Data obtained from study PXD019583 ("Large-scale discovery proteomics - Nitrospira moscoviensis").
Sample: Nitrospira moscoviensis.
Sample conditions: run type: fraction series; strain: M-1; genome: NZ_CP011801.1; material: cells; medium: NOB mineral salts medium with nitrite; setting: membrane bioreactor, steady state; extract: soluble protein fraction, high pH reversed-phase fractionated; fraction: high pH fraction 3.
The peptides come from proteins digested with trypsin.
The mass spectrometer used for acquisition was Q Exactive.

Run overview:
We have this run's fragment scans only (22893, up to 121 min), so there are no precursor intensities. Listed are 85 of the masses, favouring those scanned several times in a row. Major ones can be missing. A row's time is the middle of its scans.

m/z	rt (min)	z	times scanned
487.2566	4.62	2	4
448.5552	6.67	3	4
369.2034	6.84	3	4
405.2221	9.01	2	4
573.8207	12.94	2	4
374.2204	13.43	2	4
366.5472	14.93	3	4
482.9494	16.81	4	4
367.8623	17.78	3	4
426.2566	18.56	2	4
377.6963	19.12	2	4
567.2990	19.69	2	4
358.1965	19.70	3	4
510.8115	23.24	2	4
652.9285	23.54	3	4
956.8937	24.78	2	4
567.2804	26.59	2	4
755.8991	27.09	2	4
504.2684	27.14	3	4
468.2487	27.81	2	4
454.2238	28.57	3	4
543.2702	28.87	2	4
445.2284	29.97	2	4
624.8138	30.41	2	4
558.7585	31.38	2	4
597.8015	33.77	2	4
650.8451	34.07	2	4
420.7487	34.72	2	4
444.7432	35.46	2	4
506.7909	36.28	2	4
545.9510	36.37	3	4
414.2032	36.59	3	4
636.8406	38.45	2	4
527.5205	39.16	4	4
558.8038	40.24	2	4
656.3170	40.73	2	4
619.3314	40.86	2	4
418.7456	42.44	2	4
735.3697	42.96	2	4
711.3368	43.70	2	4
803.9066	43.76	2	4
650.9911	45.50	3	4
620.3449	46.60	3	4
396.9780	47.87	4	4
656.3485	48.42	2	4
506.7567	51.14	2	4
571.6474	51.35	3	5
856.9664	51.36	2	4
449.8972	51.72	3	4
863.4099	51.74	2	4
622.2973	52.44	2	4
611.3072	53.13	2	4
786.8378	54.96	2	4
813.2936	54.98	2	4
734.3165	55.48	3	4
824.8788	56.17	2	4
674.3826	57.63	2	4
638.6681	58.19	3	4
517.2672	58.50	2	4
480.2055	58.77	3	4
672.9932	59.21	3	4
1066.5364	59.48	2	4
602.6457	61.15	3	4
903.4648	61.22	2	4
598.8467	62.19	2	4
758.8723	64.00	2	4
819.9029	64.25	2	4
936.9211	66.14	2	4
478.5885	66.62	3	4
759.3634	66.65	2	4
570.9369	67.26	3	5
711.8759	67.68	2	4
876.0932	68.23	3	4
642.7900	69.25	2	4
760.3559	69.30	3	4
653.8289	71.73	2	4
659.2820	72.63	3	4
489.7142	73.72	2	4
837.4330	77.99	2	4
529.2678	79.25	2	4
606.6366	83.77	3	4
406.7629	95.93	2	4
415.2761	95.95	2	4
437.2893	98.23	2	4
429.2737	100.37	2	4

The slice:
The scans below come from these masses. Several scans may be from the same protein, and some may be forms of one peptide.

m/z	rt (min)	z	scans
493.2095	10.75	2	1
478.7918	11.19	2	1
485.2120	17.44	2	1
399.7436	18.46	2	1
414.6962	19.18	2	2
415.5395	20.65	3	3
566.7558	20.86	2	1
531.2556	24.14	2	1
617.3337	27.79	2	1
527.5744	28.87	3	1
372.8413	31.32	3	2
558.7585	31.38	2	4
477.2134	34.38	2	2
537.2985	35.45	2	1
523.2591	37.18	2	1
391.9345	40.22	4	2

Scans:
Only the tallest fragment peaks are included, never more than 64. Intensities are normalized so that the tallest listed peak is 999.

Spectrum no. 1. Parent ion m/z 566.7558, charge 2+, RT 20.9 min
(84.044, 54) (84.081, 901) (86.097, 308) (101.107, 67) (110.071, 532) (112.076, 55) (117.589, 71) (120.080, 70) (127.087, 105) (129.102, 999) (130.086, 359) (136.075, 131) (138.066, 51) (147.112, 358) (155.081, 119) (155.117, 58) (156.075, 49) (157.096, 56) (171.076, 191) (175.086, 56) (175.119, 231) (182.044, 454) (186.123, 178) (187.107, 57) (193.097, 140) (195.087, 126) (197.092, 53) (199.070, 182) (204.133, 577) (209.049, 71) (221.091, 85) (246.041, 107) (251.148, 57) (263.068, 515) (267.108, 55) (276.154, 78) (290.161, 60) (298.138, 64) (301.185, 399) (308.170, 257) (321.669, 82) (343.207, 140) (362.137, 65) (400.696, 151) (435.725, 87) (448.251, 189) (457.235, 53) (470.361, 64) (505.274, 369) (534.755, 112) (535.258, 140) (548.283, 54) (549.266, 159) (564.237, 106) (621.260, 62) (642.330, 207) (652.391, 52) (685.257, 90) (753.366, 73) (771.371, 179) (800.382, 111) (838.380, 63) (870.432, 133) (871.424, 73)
Peak annotations: immonium E-H2O = 84.044; immonium K-NH3 = 84.081; immonium K = 101.107; immonium H = 110.071; immonium F = 120.080; y1-H2O = 129.102; y1-NH3 = 130.086; y1 = 147.112; y2-H2O = 186.123; y2-NH3 = 187.107; b2-CH4SO = 199.070; y2 = 204.133; b2 = 263.068; b3-CH4SO = 298.138; y6 2+ = 321.669; b3 = 362.137; y8 2+ = 435.725; y4 = 448.251; y5 = 505.274; p-CH4SO 2+ = 534.755; p-CH4SO 2+ M+1 = 535.258; b5-CH4SO = 564.237; b6-CH4SO = 621.260; y6 = 642.330; b6 = 685.257; y7-H2O = 753.366; y7 = 771.371; y8 = 870.432
Peptide: DM(ox)VEHGPFGK
Conf.: near certain
Competing matches: none
Source protein: 2-oxoacid:ferredoxin oxidoreductase, beta subunit (forB, A0A0K2G8D4)

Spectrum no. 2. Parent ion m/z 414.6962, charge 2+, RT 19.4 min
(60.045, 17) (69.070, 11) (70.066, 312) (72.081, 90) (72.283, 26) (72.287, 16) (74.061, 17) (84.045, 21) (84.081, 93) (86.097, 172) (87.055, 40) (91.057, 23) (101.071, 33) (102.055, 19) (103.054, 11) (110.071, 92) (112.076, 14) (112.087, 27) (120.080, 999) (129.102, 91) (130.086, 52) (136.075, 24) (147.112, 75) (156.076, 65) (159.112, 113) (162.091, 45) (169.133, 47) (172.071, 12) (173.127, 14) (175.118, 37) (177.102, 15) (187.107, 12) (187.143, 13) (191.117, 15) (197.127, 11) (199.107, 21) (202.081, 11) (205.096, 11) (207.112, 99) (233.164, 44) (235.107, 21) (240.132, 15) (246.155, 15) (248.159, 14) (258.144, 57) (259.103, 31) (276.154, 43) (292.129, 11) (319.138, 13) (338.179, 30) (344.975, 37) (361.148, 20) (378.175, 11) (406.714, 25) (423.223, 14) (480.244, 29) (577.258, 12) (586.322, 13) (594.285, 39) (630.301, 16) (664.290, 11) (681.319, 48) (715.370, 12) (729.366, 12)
Peak annotations: immonium S = 60.045; immonium E-H2O = 84.045; immonium K-NH3 = 84.081; immonium N = 87.055; immonium E = 102.055; immonium F = 120.080; y1-H2O = 129.102; y1-NH3 = 130.086; y1 = 147.112; internal NG = 172.071; internal GF-CO = 177.102; internal SN = 202.081; internal GF = 205.096; a2 = 207.112; b2 = 235.107; y2-H2O = 258.144; internal SNG = 259.103; y2 = 276.154; internal NGF = 319.138; y3 = 423.223; y4 = 480.244; y5-NH3 = 577.258; y5 = 594.285; y6-NH3 = 664.290; y6 = 681.319
Peptide: FSNGFEK
Conf.: near certain
Competing matches: none
Source protein: 2-oxoacid:ferredoxin oxidoreductase, beta subunit (forB, A0A0K2G8D4)

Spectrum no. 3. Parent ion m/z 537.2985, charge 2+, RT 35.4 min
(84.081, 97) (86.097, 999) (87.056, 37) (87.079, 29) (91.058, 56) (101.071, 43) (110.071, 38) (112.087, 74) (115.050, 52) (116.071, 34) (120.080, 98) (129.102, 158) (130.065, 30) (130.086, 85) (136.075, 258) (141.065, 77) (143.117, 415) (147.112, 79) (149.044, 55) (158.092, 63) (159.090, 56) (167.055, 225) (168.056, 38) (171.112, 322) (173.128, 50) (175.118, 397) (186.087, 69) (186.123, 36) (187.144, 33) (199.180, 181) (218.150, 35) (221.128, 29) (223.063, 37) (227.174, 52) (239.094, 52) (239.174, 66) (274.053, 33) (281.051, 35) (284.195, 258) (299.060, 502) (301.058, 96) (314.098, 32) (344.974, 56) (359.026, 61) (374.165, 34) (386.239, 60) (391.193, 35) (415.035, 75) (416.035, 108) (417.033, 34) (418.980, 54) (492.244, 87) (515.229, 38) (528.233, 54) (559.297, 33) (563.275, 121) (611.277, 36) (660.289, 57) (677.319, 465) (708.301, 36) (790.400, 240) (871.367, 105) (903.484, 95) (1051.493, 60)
Peak annotations: immonium L/I = 86.097; immonium N = 87.056; immonium R-NH3 = 112.087; a2 = 143.117; y1-NH3 = 158.092; b2 = 171.112; y1 = 175.118; internal NA = 186.087; internal IL-CO = 199.180; internal IL = 227.174; b3 = 284.195; y3-NH3 = 374.165; y3 = 391.193; y4 = 492.244; y5 = 563.275; y6-NH3 = 660.289; y6 = 677.319; y7 = 790.400; y8 = 903.484
Peptide: GILINATSER
Conf.: near certain
Competing matches: none
Source protein: Acetylornithine aminotransferase (argD, A0A0K2G7C3)

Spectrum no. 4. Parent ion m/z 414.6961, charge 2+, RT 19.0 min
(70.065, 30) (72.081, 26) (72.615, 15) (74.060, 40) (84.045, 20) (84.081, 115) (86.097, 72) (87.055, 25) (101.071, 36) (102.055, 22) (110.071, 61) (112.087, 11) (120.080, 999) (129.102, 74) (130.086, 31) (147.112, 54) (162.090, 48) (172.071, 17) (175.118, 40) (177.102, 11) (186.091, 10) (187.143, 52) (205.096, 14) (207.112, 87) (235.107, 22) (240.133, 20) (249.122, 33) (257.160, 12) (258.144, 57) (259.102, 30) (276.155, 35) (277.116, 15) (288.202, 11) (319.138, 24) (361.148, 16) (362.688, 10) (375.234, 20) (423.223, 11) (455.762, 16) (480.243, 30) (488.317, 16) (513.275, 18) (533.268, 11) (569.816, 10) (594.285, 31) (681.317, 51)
Same precursor as scan 2 and at about the same time. Recurring here: scan 2's b2, y1, y2, y3, y4, y5 and y6.
Peak annotations: immonium E-H2O = 84.045; immonium K-NH3 = 84.081; immonium N = 87.055; immonium E = 102.055; immonium F = 120.080; y1-H2O = 129.102; y1-NH3 = 130.086; y1 = 147.112; internal NG = 172.071; internal GF-CO = 177.102; internal GF = 205.096; a2 = 207.112; b2 = 235.107; internal FE-CO = 249.122; y2-H2O = 258.144; internal SNG = 259.102; y2 = 276.155; internal FE = 277.116; internal NGF = 319.138; y3 = 423.223; y4 = 480.243; y5 = 594.285; y6 = 681.317
Peptide: FSNGFEK
Conf.: near certain
Competing matches: none
Source protein: 2-oxoacid:ferredoxin oxidoreductase, beta subunit (forB, A0A0K2G8D4)

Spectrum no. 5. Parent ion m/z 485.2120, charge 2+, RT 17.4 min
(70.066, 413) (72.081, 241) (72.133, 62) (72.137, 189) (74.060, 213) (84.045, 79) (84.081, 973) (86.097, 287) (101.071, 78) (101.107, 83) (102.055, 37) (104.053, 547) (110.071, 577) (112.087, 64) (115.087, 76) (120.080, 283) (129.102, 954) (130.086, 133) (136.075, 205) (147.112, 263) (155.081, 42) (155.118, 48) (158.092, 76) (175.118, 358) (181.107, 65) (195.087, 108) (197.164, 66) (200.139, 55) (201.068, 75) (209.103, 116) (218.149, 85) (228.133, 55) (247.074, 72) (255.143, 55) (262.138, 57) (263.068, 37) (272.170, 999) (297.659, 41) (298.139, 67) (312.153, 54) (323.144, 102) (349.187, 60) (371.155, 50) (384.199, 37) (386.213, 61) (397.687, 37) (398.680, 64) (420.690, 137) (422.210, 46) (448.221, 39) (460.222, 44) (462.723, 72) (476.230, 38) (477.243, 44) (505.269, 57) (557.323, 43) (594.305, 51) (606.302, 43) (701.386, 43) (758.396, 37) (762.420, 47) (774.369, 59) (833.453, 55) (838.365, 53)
Peak annotations: immonium V = 72.081; immonium Q-NH3 = 84.045; immonium K-NH3 = 84.081; immonium Q = 101.071; immonium K = 101.107; immonium M = 104.053; y1-H2O = 129.102; y1-NH3 = 130.086; y1 = 147.112; y2-H2O = 200.139; y2 = 218.149; b2 = 247.074; y3 = 349.187; y4-NH3 = 460.222; y4 = 477.243; y7 = 838.365
Peptide: MDM(ox)VQMAK
Conf.: very likely
Competing matches: M(ox)DMVQMAK (long shot)
These differ only in where the modification sits.
Source protein: 2-oxoacid:ferredoxin oxidoreductase, beta subunit (forB, A0A0K2G8D4)

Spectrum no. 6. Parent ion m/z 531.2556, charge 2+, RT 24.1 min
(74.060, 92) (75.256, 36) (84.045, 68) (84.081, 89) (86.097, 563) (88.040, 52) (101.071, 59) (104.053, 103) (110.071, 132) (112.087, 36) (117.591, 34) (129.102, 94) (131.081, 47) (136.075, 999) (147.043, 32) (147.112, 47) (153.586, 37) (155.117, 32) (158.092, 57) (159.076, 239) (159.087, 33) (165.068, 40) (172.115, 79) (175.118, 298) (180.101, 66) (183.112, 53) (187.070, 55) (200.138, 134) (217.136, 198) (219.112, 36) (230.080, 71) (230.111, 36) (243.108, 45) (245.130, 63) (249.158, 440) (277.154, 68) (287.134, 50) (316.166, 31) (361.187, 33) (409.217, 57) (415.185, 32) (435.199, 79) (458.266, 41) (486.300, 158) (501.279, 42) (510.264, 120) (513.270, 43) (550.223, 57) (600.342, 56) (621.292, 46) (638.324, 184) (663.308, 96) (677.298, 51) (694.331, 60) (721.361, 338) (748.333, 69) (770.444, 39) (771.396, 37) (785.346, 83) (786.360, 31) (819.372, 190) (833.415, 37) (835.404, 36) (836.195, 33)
Peak annotations: immonium T = 74.060; immonium Q-NH3 = 84.045; immonium L/I = 86.097; immonium Q = 101.071; immonium M = 104.053; immonium R-NH3 = 112.087; immonium Y = 136.075; y1-NH3 = 158.092; y1 = 175.118; internal QT = 230.111; a2 = 249.158; b2 = 277.154; y3 = 409.217; y4 = 510.264; y5-NH3 = 621.292; y5 = 638.324; y6-CH4SO = 721.361
Peptide: YLM(ox)QTYAR
Conf.: near certain
Competing matches: none
Source protein: Acetylornithine aminotransferase (argD, A0A0K2G7C3)
Probable co-eluting peptide: MLAAEC(cam)GGVR [z=2] - b2 = 245.130; b3 = 316.166; y6 = 677.298; y7 = 748.333; y8 = 819.372

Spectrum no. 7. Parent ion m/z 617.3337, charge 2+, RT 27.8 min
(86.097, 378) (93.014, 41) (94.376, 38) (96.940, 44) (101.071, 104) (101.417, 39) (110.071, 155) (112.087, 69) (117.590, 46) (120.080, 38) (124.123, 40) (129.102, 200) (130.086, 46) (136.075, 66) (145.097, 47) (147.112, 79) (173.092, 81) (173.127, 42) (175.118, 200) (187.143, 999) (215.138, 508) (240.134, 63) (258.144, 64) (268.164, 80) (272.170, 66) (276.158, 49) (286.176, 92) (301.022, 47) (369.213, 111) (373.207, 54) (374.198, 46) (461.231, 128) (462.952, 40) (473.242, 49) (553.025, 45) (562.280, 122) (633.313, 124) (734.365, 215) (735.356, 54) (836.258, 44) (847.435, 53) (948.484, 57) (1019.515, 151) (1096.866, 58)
Peak annotations: immonium L/I = 86.097; immonium Q = 101.071; y1-H2O = 129.102; y1-NH3 = 130.086; internal AT-CO = 145.097; y1 = 147.112; internal AT = 173.092; a2 = 187.143; b2 = 215.138; y2-H2O = 258.144; b3-H2O = 268.164; y2 = 276.158; b3 = 286.176; b4-H2O = 369.213; y4 = 461.231; y5 = 562.280; y6 = 633.313; y7 = 734.365; y8 = 847.435; y9 = 948.484
Peptide: TLATITATGQEK
Conf.: near certain
Competing matches: none
Source protein: Acetylornithine aminotransferase (argD, A0A0K2G7C3)

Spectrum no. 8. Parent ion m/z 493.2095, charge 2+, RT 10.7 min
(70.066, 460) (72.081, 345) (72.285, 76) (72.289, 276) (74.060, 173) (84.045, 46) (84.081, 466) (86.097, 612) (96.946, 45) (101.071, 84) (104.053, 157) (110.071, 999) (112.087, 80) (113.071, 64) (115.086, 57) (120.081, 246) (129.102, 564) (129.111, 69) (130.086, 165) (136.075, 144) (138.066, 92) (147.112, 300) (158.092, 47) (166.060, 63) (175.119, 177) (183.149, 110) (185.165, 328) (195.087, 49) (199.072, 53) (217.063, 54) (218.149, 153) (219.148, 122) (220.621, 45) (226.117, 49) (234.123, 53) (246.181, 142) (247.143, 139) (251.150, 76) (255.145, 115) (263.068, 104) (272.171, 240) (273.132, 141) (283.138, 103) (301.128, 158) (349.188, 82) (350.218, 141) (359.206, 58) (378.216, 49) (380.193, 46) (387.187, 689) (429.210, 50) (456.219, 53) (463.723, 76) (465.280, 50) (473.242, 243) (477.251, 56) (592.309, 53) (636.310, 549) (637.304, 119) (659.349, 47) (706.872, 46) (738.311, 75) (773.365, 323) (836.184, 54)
Compared with scan 5, the neutral mass is about 16.00 Da heavier. Shared peaks include that scan's y1, y2, y3 and y4. Moved by the same mass: that scan's b2 to 263.068.
Peak annotations: immonium V = 72.081; immonium Q-NH3 = 84.045; immonium K-NH3 = 84.081; immonium Q = 101.071; immonium M = 104.053; y1-H2O = 129.102; y1-NH3 = 130.086; y1 = 147.112; b2-CH4SO = 199.072; y2 = 218.149; b2 = 263.068; y3 = 349.188; y4 = 477.251; y6-CH4SO = 659.349
Peptide: M(ox)DM(ox)VQMAK
Conf.: likely
Competing matches: M(ox)DMVQM(ox)AK (long shot)
These differ only in where the modification sits.
Source protein: 2-oxoacid:ferredoxin oxidoreductase, beta subunit (forB, A0A0K2G8D4)
Probable co-eluting peptide: VIHYNSPR [z=2] - y1 = 175.119; y2 = 272.171; b3 = 350.218; y4 = 473.242; y5 = 636.310; y6 = 773.365

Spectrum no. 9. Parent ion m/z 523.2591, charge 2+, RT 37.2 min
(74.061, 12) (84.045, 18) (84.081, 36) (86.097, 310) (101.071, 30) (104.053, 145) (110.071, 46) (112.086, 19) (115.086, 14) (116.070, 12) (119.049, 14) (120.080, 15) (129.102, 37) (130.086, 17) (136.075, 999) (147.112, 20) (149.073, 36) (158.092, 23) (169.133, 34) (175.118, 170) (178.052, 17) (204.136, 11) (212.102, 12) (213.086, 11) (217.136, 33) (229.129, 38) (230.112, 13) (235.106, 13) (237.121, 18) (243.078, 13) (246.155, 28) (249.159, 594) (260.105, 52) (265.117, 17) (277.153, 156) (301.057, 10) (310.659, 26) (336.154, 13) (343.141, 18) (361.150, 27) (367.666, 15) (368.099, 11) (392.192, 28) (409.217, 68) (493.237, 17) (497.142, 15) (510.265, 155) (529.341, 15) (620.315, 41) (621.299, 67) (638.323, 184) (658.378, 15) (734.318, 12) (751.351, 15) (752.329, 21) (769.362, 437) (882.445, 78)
Against scan 6, this peptide measures about 15.99 Da lighter. Recurring here: that scan's b2, y1, y3, y4 and y5.
Peak annotations: immonium T = 74.061; immonium Q-NH3 = 84.045; immonium L/I = 86.097; immonium Q = 101.071; immonium M = 104.053; immonium R-NH3 = 112.086; immonium Y = 136.075; y1-NH3 = 158.092; y1 = 175.118; internal QT-H2O = 212.102; y2-NH3 = 229.129; internal QT = 230.112; internal YA = 235.106; internal TY-CO = 237.121; y2 = 246.155; a2 = 249.159; internal MQ = 260.105; internal TY = 265.117; b2 = 277.153; y5-H2O 2+ = 310.659; internal TYA = 336.154; internal MQT-H2O = 343.141; internal MQT = 361.150; y3-NH3 = 392.192; y3 = 409.217; y4-NH3 = 493.237; y4 = 510.265; y5-H2O = 620.315; y5-NH3 = 621.299; y5 = 638.323; y6-H2O = 751.351; y6-NH3 = 752.329; y6 = 769.362; y7 = 882.445
Peptide: YLMQTYAR
Conf.: near certain
Competing matches: none
Source protein: Acetylornithine aminotransferase (argD, A0A0K2G7C3)

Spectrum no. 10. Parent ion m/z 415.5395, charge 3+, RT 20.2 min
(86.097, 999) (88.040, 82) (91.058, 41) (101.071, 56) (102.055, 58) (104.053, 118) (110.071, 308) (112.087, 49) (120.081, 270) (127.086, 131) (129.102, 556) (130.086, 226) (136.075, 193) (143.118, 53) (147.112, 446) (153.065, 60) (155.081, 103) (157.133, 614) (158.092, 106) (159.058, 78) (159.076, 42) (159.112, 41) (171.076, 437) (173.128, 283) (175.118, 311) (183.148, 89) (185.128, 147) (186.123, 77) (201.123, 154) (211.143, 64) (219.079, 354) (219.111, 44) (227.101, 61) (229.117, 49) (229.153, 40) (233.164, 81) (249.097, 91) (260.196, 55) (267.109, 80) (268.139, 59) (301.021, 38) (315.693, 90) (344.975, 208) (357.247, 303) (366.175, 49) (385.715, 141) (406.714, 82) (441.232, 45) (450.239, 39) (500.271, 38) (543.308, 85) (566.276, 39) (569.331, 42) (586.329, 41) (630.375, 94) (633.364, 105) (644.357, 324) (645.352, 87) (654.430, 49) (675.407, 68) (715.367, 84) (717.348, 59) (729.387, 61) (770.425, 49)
Peak annotations: a1 = 88.040; immonium E = 102.055; immonium M = 104.053; immonium H = 110.071; immonium F = 120.081; y1-H2O = 129.102; y1-NH3 = 130.086; y1 = 147.112; a2 = 219.079; internal VEH = 366.175; y7 2+ = 385.715; y8-H2O 2+ = 441.232; y8 2+ = 450.239; y6 = 633.364; y7 = 770.425
Peptide: DMVEHGPFGKK
Conf.: very likely
Competing matches: none
Source protein: 2-oxoacid:ferredoxin oxidoreductase, beta subunit (forB, A0A0K2G8D4)

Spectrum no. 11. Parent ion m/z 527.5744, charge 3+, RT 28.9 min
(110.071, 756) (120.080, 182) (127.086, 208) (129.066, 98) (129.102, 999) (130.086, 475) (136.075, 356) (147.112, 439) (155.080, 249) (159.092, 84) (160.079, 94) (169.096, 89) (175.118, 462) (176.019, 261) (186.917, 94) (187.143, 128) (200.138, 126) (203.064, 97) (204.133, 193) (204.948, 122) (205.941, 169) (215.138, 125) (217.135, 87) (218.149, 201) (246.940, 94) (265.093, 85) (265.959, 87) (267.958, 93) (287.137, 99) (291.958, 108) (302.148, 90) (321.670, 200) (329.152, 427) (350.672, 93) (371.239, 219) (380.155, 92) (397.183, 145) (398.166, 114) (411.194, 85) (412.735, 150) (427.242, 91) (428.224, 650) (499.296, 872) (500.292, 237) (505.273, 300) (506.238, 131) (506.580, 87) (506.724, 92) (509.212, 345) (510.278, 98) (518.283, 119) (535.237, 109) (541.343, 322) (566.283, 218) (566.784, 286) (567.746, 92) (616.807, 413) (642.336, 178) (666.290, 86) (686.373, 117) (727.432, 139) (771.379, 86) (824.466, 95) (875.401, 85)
Relative to scan 1, the neutral mass is about 448.20 Da heavier. The peaks in common include that scan's y1, y2, y5, y6, y6 2+ and y7.
Peak annotations: immonium H = 110.071; immonium F = 120.080; y1-H2O = 129.102; y1-NH3 = 130.086; immonium Y = 136.075; y1 = 147.112; y2 = 204.133; internal GPF = 302.148; y6 2+ = 321.670; y5 = 505.273; p-CH4SO 3+ = 506.238; y6 = 642.336; y7 = 771.379
Peptide: EYRDM(ox)VEHGPFGK
Conf.: very likely
Competing matches: none
Source protein: 2-oxoacid:ferredoxin oxidoreductase, beta subunit (forB, A0A0K2G8D4)

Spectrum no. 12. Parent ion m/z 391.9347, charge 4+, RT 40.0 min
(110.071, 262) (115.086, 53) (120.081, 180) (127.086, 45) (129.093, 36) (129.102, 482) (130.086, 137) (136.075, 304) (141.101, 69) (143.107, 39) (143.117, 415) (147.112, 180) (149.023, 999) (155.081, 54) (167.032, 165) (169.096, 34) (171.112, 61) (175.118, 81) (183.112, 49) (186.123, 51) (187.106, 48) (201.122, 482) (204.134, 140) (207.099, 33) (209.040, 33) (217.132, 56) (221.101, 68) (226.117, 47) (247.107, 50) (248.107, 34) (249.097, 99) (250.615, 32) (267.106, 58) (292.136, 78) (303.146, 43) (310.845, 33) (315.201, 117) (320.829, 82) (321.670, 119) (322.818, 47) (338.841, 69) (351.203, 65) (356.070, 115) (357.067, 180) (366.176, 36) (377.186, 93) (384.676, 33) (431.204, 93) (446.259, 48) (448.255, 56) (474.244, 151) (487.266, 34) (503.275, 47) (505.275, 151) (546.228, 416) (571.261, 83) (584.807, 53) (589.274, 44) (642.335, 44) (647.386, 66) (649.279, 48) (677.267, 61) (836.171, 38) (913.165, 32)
Against scan 11, this peptide measures about 15.99 Da lighter. Shared peaks include scan 11's y1, y2, y5, y6 and y6 2+.
Peak annotations: immonium H = 110.071; immonium F = 120.081; y1-H2O = 129.102; y1-NH3 = 130.086; immonium Y = 136.075; y1 = 147.112; y2-H2O = 186.123; y2-NH3 = 187.106; y2 = 204.134; y6 2+ = 321.670; y3 = 351.203; internal VEH = 366.176; y7-H2O 2+ = 377.186; b3-H2O = 431.204; y4 = 448.255; y5 = 505.275; b4-H2O = 546.228; y6 = 642.335; b5-H2O = 677.267
Peptide: EYRDMVEHGPFGK
Conf.: near certain
Competing matches: none
Source protein: 2-oxoacid:ferredoxin oxidoreductase, beta subunit (forB, A0A0K2G8D4)

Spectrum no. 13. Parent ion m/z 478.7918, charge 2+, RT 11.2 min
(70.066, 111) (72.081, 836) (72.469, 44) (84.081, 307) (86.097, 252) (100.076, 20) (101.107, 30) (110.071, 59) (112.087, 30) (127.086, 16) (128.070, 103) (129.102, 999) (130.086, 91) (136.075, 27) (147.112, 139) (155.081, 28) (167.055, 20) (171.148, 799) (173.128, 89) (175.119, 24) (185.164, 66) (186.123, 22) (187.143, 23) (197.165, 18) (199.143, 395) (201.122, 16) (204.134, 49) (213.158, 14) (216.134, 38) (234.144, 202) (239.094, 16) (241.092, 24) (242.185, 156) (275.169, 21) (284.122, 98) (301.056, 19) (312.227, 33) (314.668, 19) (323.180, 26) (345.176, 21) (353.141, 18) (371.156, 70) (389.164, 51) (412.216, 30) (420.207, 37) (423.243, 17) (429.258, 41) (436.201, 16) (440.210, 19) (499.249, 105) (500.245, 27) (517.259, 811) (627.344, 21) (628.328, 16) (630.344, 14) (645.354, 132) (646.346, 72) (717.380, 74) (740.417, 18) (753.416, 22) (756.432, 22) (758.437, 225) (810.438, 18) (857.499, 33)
Peak annotations: none
Peptide: unassigned

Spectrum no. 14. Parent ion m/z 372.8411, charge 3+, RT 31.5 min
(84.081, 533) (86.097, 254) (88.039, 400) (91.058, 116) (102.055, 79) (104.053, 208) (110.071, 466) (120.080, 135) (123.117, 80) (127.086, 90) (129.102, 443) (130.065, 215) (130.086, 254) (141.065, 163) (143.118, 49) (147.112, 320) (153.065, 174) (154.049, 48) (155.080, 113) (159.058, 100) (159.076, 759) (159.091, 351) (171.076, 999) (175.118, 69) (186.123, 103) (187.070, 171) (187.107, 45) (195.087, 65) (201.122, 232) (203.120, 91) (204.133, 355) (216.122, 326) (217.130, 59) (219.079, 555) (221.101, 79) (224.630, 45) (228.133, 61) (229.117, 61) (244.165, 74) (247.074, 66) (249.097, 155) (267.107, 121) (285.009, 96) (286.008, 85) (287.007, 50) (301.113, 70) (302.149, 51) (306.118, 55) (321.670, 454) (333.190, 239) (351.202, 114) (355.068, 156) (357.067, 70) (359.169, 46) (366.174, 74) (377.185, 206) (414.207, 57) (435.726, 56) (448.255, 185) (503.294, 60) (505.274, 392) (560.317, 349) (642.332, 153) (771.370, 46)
Against scan 1, this peptide measures about 16.00 Da lighter. Recurring here: that scan's y1, y2, y4, y5, y6, y6 2+, y7 and y8 2+. Moved by the same mass: scan 1's b2 to 247.074.
Peak annotations: immonium K-NH3 = 84.081; a1 = 88.039; immonium E = 102.055; immonium M = 104.053; immonium H = 110.071; immonium F = 120.080; y1-H2O = 129.102; y1-NH3 = 130.086; y1 = 147.112; y2-H2O = 186.123; y2-NH3 = 187.107; y2 = 204.133; a2 = 219.079; y4 2+ = 224.630; b2 = 247.074; internal GPF = 302.149; y6 2+ = 321.670; y3-H2O = 333.190; y3 = 351.202; internal GPFG = 359.169; internal VEH = 366.174; y7-H2O 2+ = 377.185; y8 2+ = 435.726; y4 = 448.255; y5 = 505.274; y6 = 642.332; y7 = 771.370
Peptide: DMVEHGPFGK
Conf.: near certain
Competing matches: none
Source protein: 2-oxoacid:ferredoxin oxidoreductase, beta subunit (forB, A0A0K2G8D4)

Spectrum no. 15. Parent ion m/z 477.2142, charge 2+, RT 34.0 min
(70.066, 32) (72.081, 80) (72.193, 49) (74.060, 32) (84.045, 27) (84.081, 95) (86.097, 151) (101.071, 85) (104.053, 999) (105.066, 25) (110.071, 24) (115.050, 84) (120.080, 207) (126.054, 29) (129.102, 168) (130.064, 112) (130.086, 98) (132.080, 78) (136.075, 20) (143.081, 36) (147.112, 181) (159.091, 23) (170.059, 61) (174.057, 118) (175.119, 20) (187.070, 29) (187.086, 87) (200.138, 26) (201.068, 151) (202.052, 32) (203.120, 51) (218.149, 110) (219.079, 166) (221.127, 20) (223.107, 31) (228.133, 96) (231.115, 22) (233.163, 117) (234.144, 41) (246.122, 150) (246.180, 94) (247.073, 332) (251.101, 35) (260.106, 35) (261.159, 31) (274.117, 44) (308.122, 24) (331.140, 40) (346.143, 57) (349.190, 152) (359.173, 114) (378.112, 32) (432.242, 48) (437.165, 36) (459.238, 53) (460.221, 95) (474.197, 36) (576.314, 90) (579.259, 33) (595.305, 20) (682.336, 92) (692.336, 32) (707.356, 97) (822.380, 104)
Against scan 5, the neutral mass is about 16.00 Da lighter. The peaks in common include that scan's b2, y1, y2 and y3. Shifted by that mass: that scan's y7 to 822.380.
Peak annotations: immonium V = 72.081; immonium Q-NH3 = 84.045; immonium K-NH3 = 84.081; immonium Q = 101.071; immonium M = 104.053; y1-H2O = 129.102; y1-NH3 = 130.086; y1 = 147.112; y2-H2O = 200.138; internal MV-CO = 203.120; y2 = 218.149; a2 = 219.079; internal VQ = 228.133; internal MV = 231.115; b2 = 247.073; internal QM = 260.106; internal QMA = 331.140; internal DMV = 346.143; y3 = 349.190; internal MVQ = 359.173; b3 = 378.112; y4-H2O = 459.238; y4-NH3 = 460.221; internal DMVQ = 474.197; y5 = 576.314; y6 = 707.356; y7 = 822.380
Peptide: MDMVQMAK
Conf.: near certain
Competing matches: none
Source protein: 2-oxoacid:ferredoxin oxidoreductase, beta subunit (forB, A0A0K2G8D4)

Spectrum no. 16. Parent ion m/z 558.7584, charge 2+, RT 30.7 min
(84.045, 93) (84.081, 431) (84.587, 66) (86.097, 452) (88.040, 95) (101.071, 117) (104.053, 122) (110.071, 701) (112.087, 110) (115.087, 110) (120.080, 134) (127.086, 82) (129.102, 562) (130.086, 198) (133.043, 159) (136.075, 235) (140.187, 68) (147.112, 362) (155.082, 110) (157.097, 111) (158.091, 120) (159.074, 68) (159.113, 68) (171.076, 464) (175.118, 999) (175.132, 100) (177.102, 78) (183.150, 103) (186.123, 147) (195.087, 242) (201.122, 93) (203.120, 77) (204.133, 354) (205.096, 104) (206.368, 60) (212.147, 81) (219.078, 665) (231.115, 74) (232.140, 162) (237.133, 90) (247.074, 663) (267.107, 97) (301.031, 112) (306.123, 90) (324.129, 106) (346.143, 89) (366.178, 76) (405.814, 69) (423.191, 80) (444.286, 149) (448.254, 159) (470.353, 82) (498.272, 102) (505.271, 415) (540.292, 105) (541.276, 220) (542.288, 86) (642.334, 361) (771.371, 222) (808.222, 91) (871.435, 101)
The same neutral mass as scan 14, at another charge. Shared peaks include that scan's b2, y1, y2, y4, y5, y6 and y7.
Peak annotations: immonium E-H2O = 84.045; immonium K-NH3 = 84.081; a1 = 88.040; immonium M = 104.053; immonium H = 110.071; immonium F = 120.080; y1-H2O = 129.102; y1-NH3 = 130.086; y1 = 147.112; y2-H2O = 186.123; y2 = 204.133; a2 = 219.078; b2 = 247.074; internal EHG = 324.129; b3 = 346.143; internal VEH = 366.178; y4 = 448.254; y5 = 505.271; y6 = 642.334; y7 = 771.371
Peptide: DMVEHGPFGK
Conf.: near certain
Competing matches: none
Source protein: 2-oxoacid:ferredoxin oxidoreductase, beta subunit (forB, A0A0K2G8D4)

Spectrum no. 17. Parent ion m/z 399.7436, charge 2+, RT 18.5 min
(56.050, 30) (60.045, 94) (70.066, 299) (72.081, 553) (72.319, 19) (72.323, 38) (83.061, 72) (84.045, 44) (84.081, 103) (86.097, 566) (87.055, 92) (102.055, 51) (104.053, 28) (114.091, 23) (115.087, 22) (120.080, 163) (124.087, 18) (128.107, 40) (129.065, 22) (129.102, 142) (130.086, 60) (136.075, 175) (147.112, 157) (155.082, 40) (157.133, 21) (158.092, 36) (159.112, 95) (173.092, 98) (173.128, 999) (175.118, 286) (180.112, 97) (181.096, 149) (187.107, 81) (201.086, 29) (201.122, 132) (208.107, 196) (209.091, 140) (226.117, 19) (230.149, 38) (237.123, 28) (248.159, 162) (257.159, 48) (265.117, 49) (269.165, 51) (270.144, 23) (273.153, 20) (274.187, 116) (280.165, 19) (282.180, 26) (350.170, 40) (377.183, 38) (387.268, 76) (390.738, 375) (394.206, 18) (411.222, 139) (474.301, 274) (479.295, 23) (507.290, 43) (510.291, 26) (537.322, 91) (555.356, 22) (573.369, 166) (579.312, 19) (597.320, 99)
Peak annotations: immonium S = 60.045; immonium P = 70.066; immonium V = 72.081; immonium Q-NH3 = 84.045; immonium L/I = 86.097; y1-NH3 = 158.092; internal VS-CO = 159.112; internal SI-CO = 173.128; y1 = 175.118; internal VS = 187.107; internal SI = 201.122; b2-H2O = 208.107; b2-NH3 = 209.091; b2 = 226.117; y2-NH3 = 257.159; y2 = 274.187; y3 = 387.268; p-H2O 2+ = 390.738; b4-H2O = 394.206; y4 = 474.301; b5-H2O = 507.290; y5-H2O = 555.356; y5 = 573.369
Peptide: QPVSIVR
Conf.: near certain
Competing matches: none
Source protein: Acetylornithine aminotransferase (argD, A0A0K2G7C3)

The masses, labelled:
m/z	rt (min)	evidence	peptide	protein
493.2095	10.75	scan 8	M(ox)DM(ox)VQMAK (site uncertain)	forB
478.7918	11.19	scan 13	unassigned	-
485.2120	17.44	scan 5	MDM(ox)VQMAK (site uncertain)	forB
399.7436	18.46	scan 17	QPVSIVR	argD
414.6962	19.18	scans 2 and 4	FSNGFEK	forB
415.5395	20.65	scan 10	DMVEHGPFGKK	forB
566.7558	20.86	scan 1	DM(ox)VEHGPFGK	forB
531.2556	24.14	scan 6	YLM(ox)QTYAR	argD
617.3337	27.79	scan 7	TLATITATGQEK	argD
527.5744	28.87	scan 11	EYRDM(ox)VEHGPFGK	forB
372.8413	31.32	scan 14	DMVEHGPFGK	forB
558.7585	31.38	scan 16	DMVEHGPFGK	forB
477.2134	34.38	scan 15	MDMVQMAK	forB
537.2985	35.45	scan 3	GILINATSER	argD
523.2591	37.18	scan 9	YLMQTYAR	argD
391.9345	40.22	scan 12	EYRDMVEHGPFGK	forB

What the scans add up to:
- Scans 1, 2, 4, 5, 8, 10, 11, 12, 14, 15 and 16: 5 peptides of 2-oxoacid:ferredoxin oxidoreductase, beta subunit (forB, A0A0K2G8D4). These scans cover residues 8-14, 19-32 and 189-196 of its 299 residues.
- Scans 3, 6, 7, 9 and 17: 4 peptides of Acetylornithine aminotransferase (argD, A0A0K2G7C3). These scans cover residues 13-27, 142-153 and 358-367 of its 405 residues.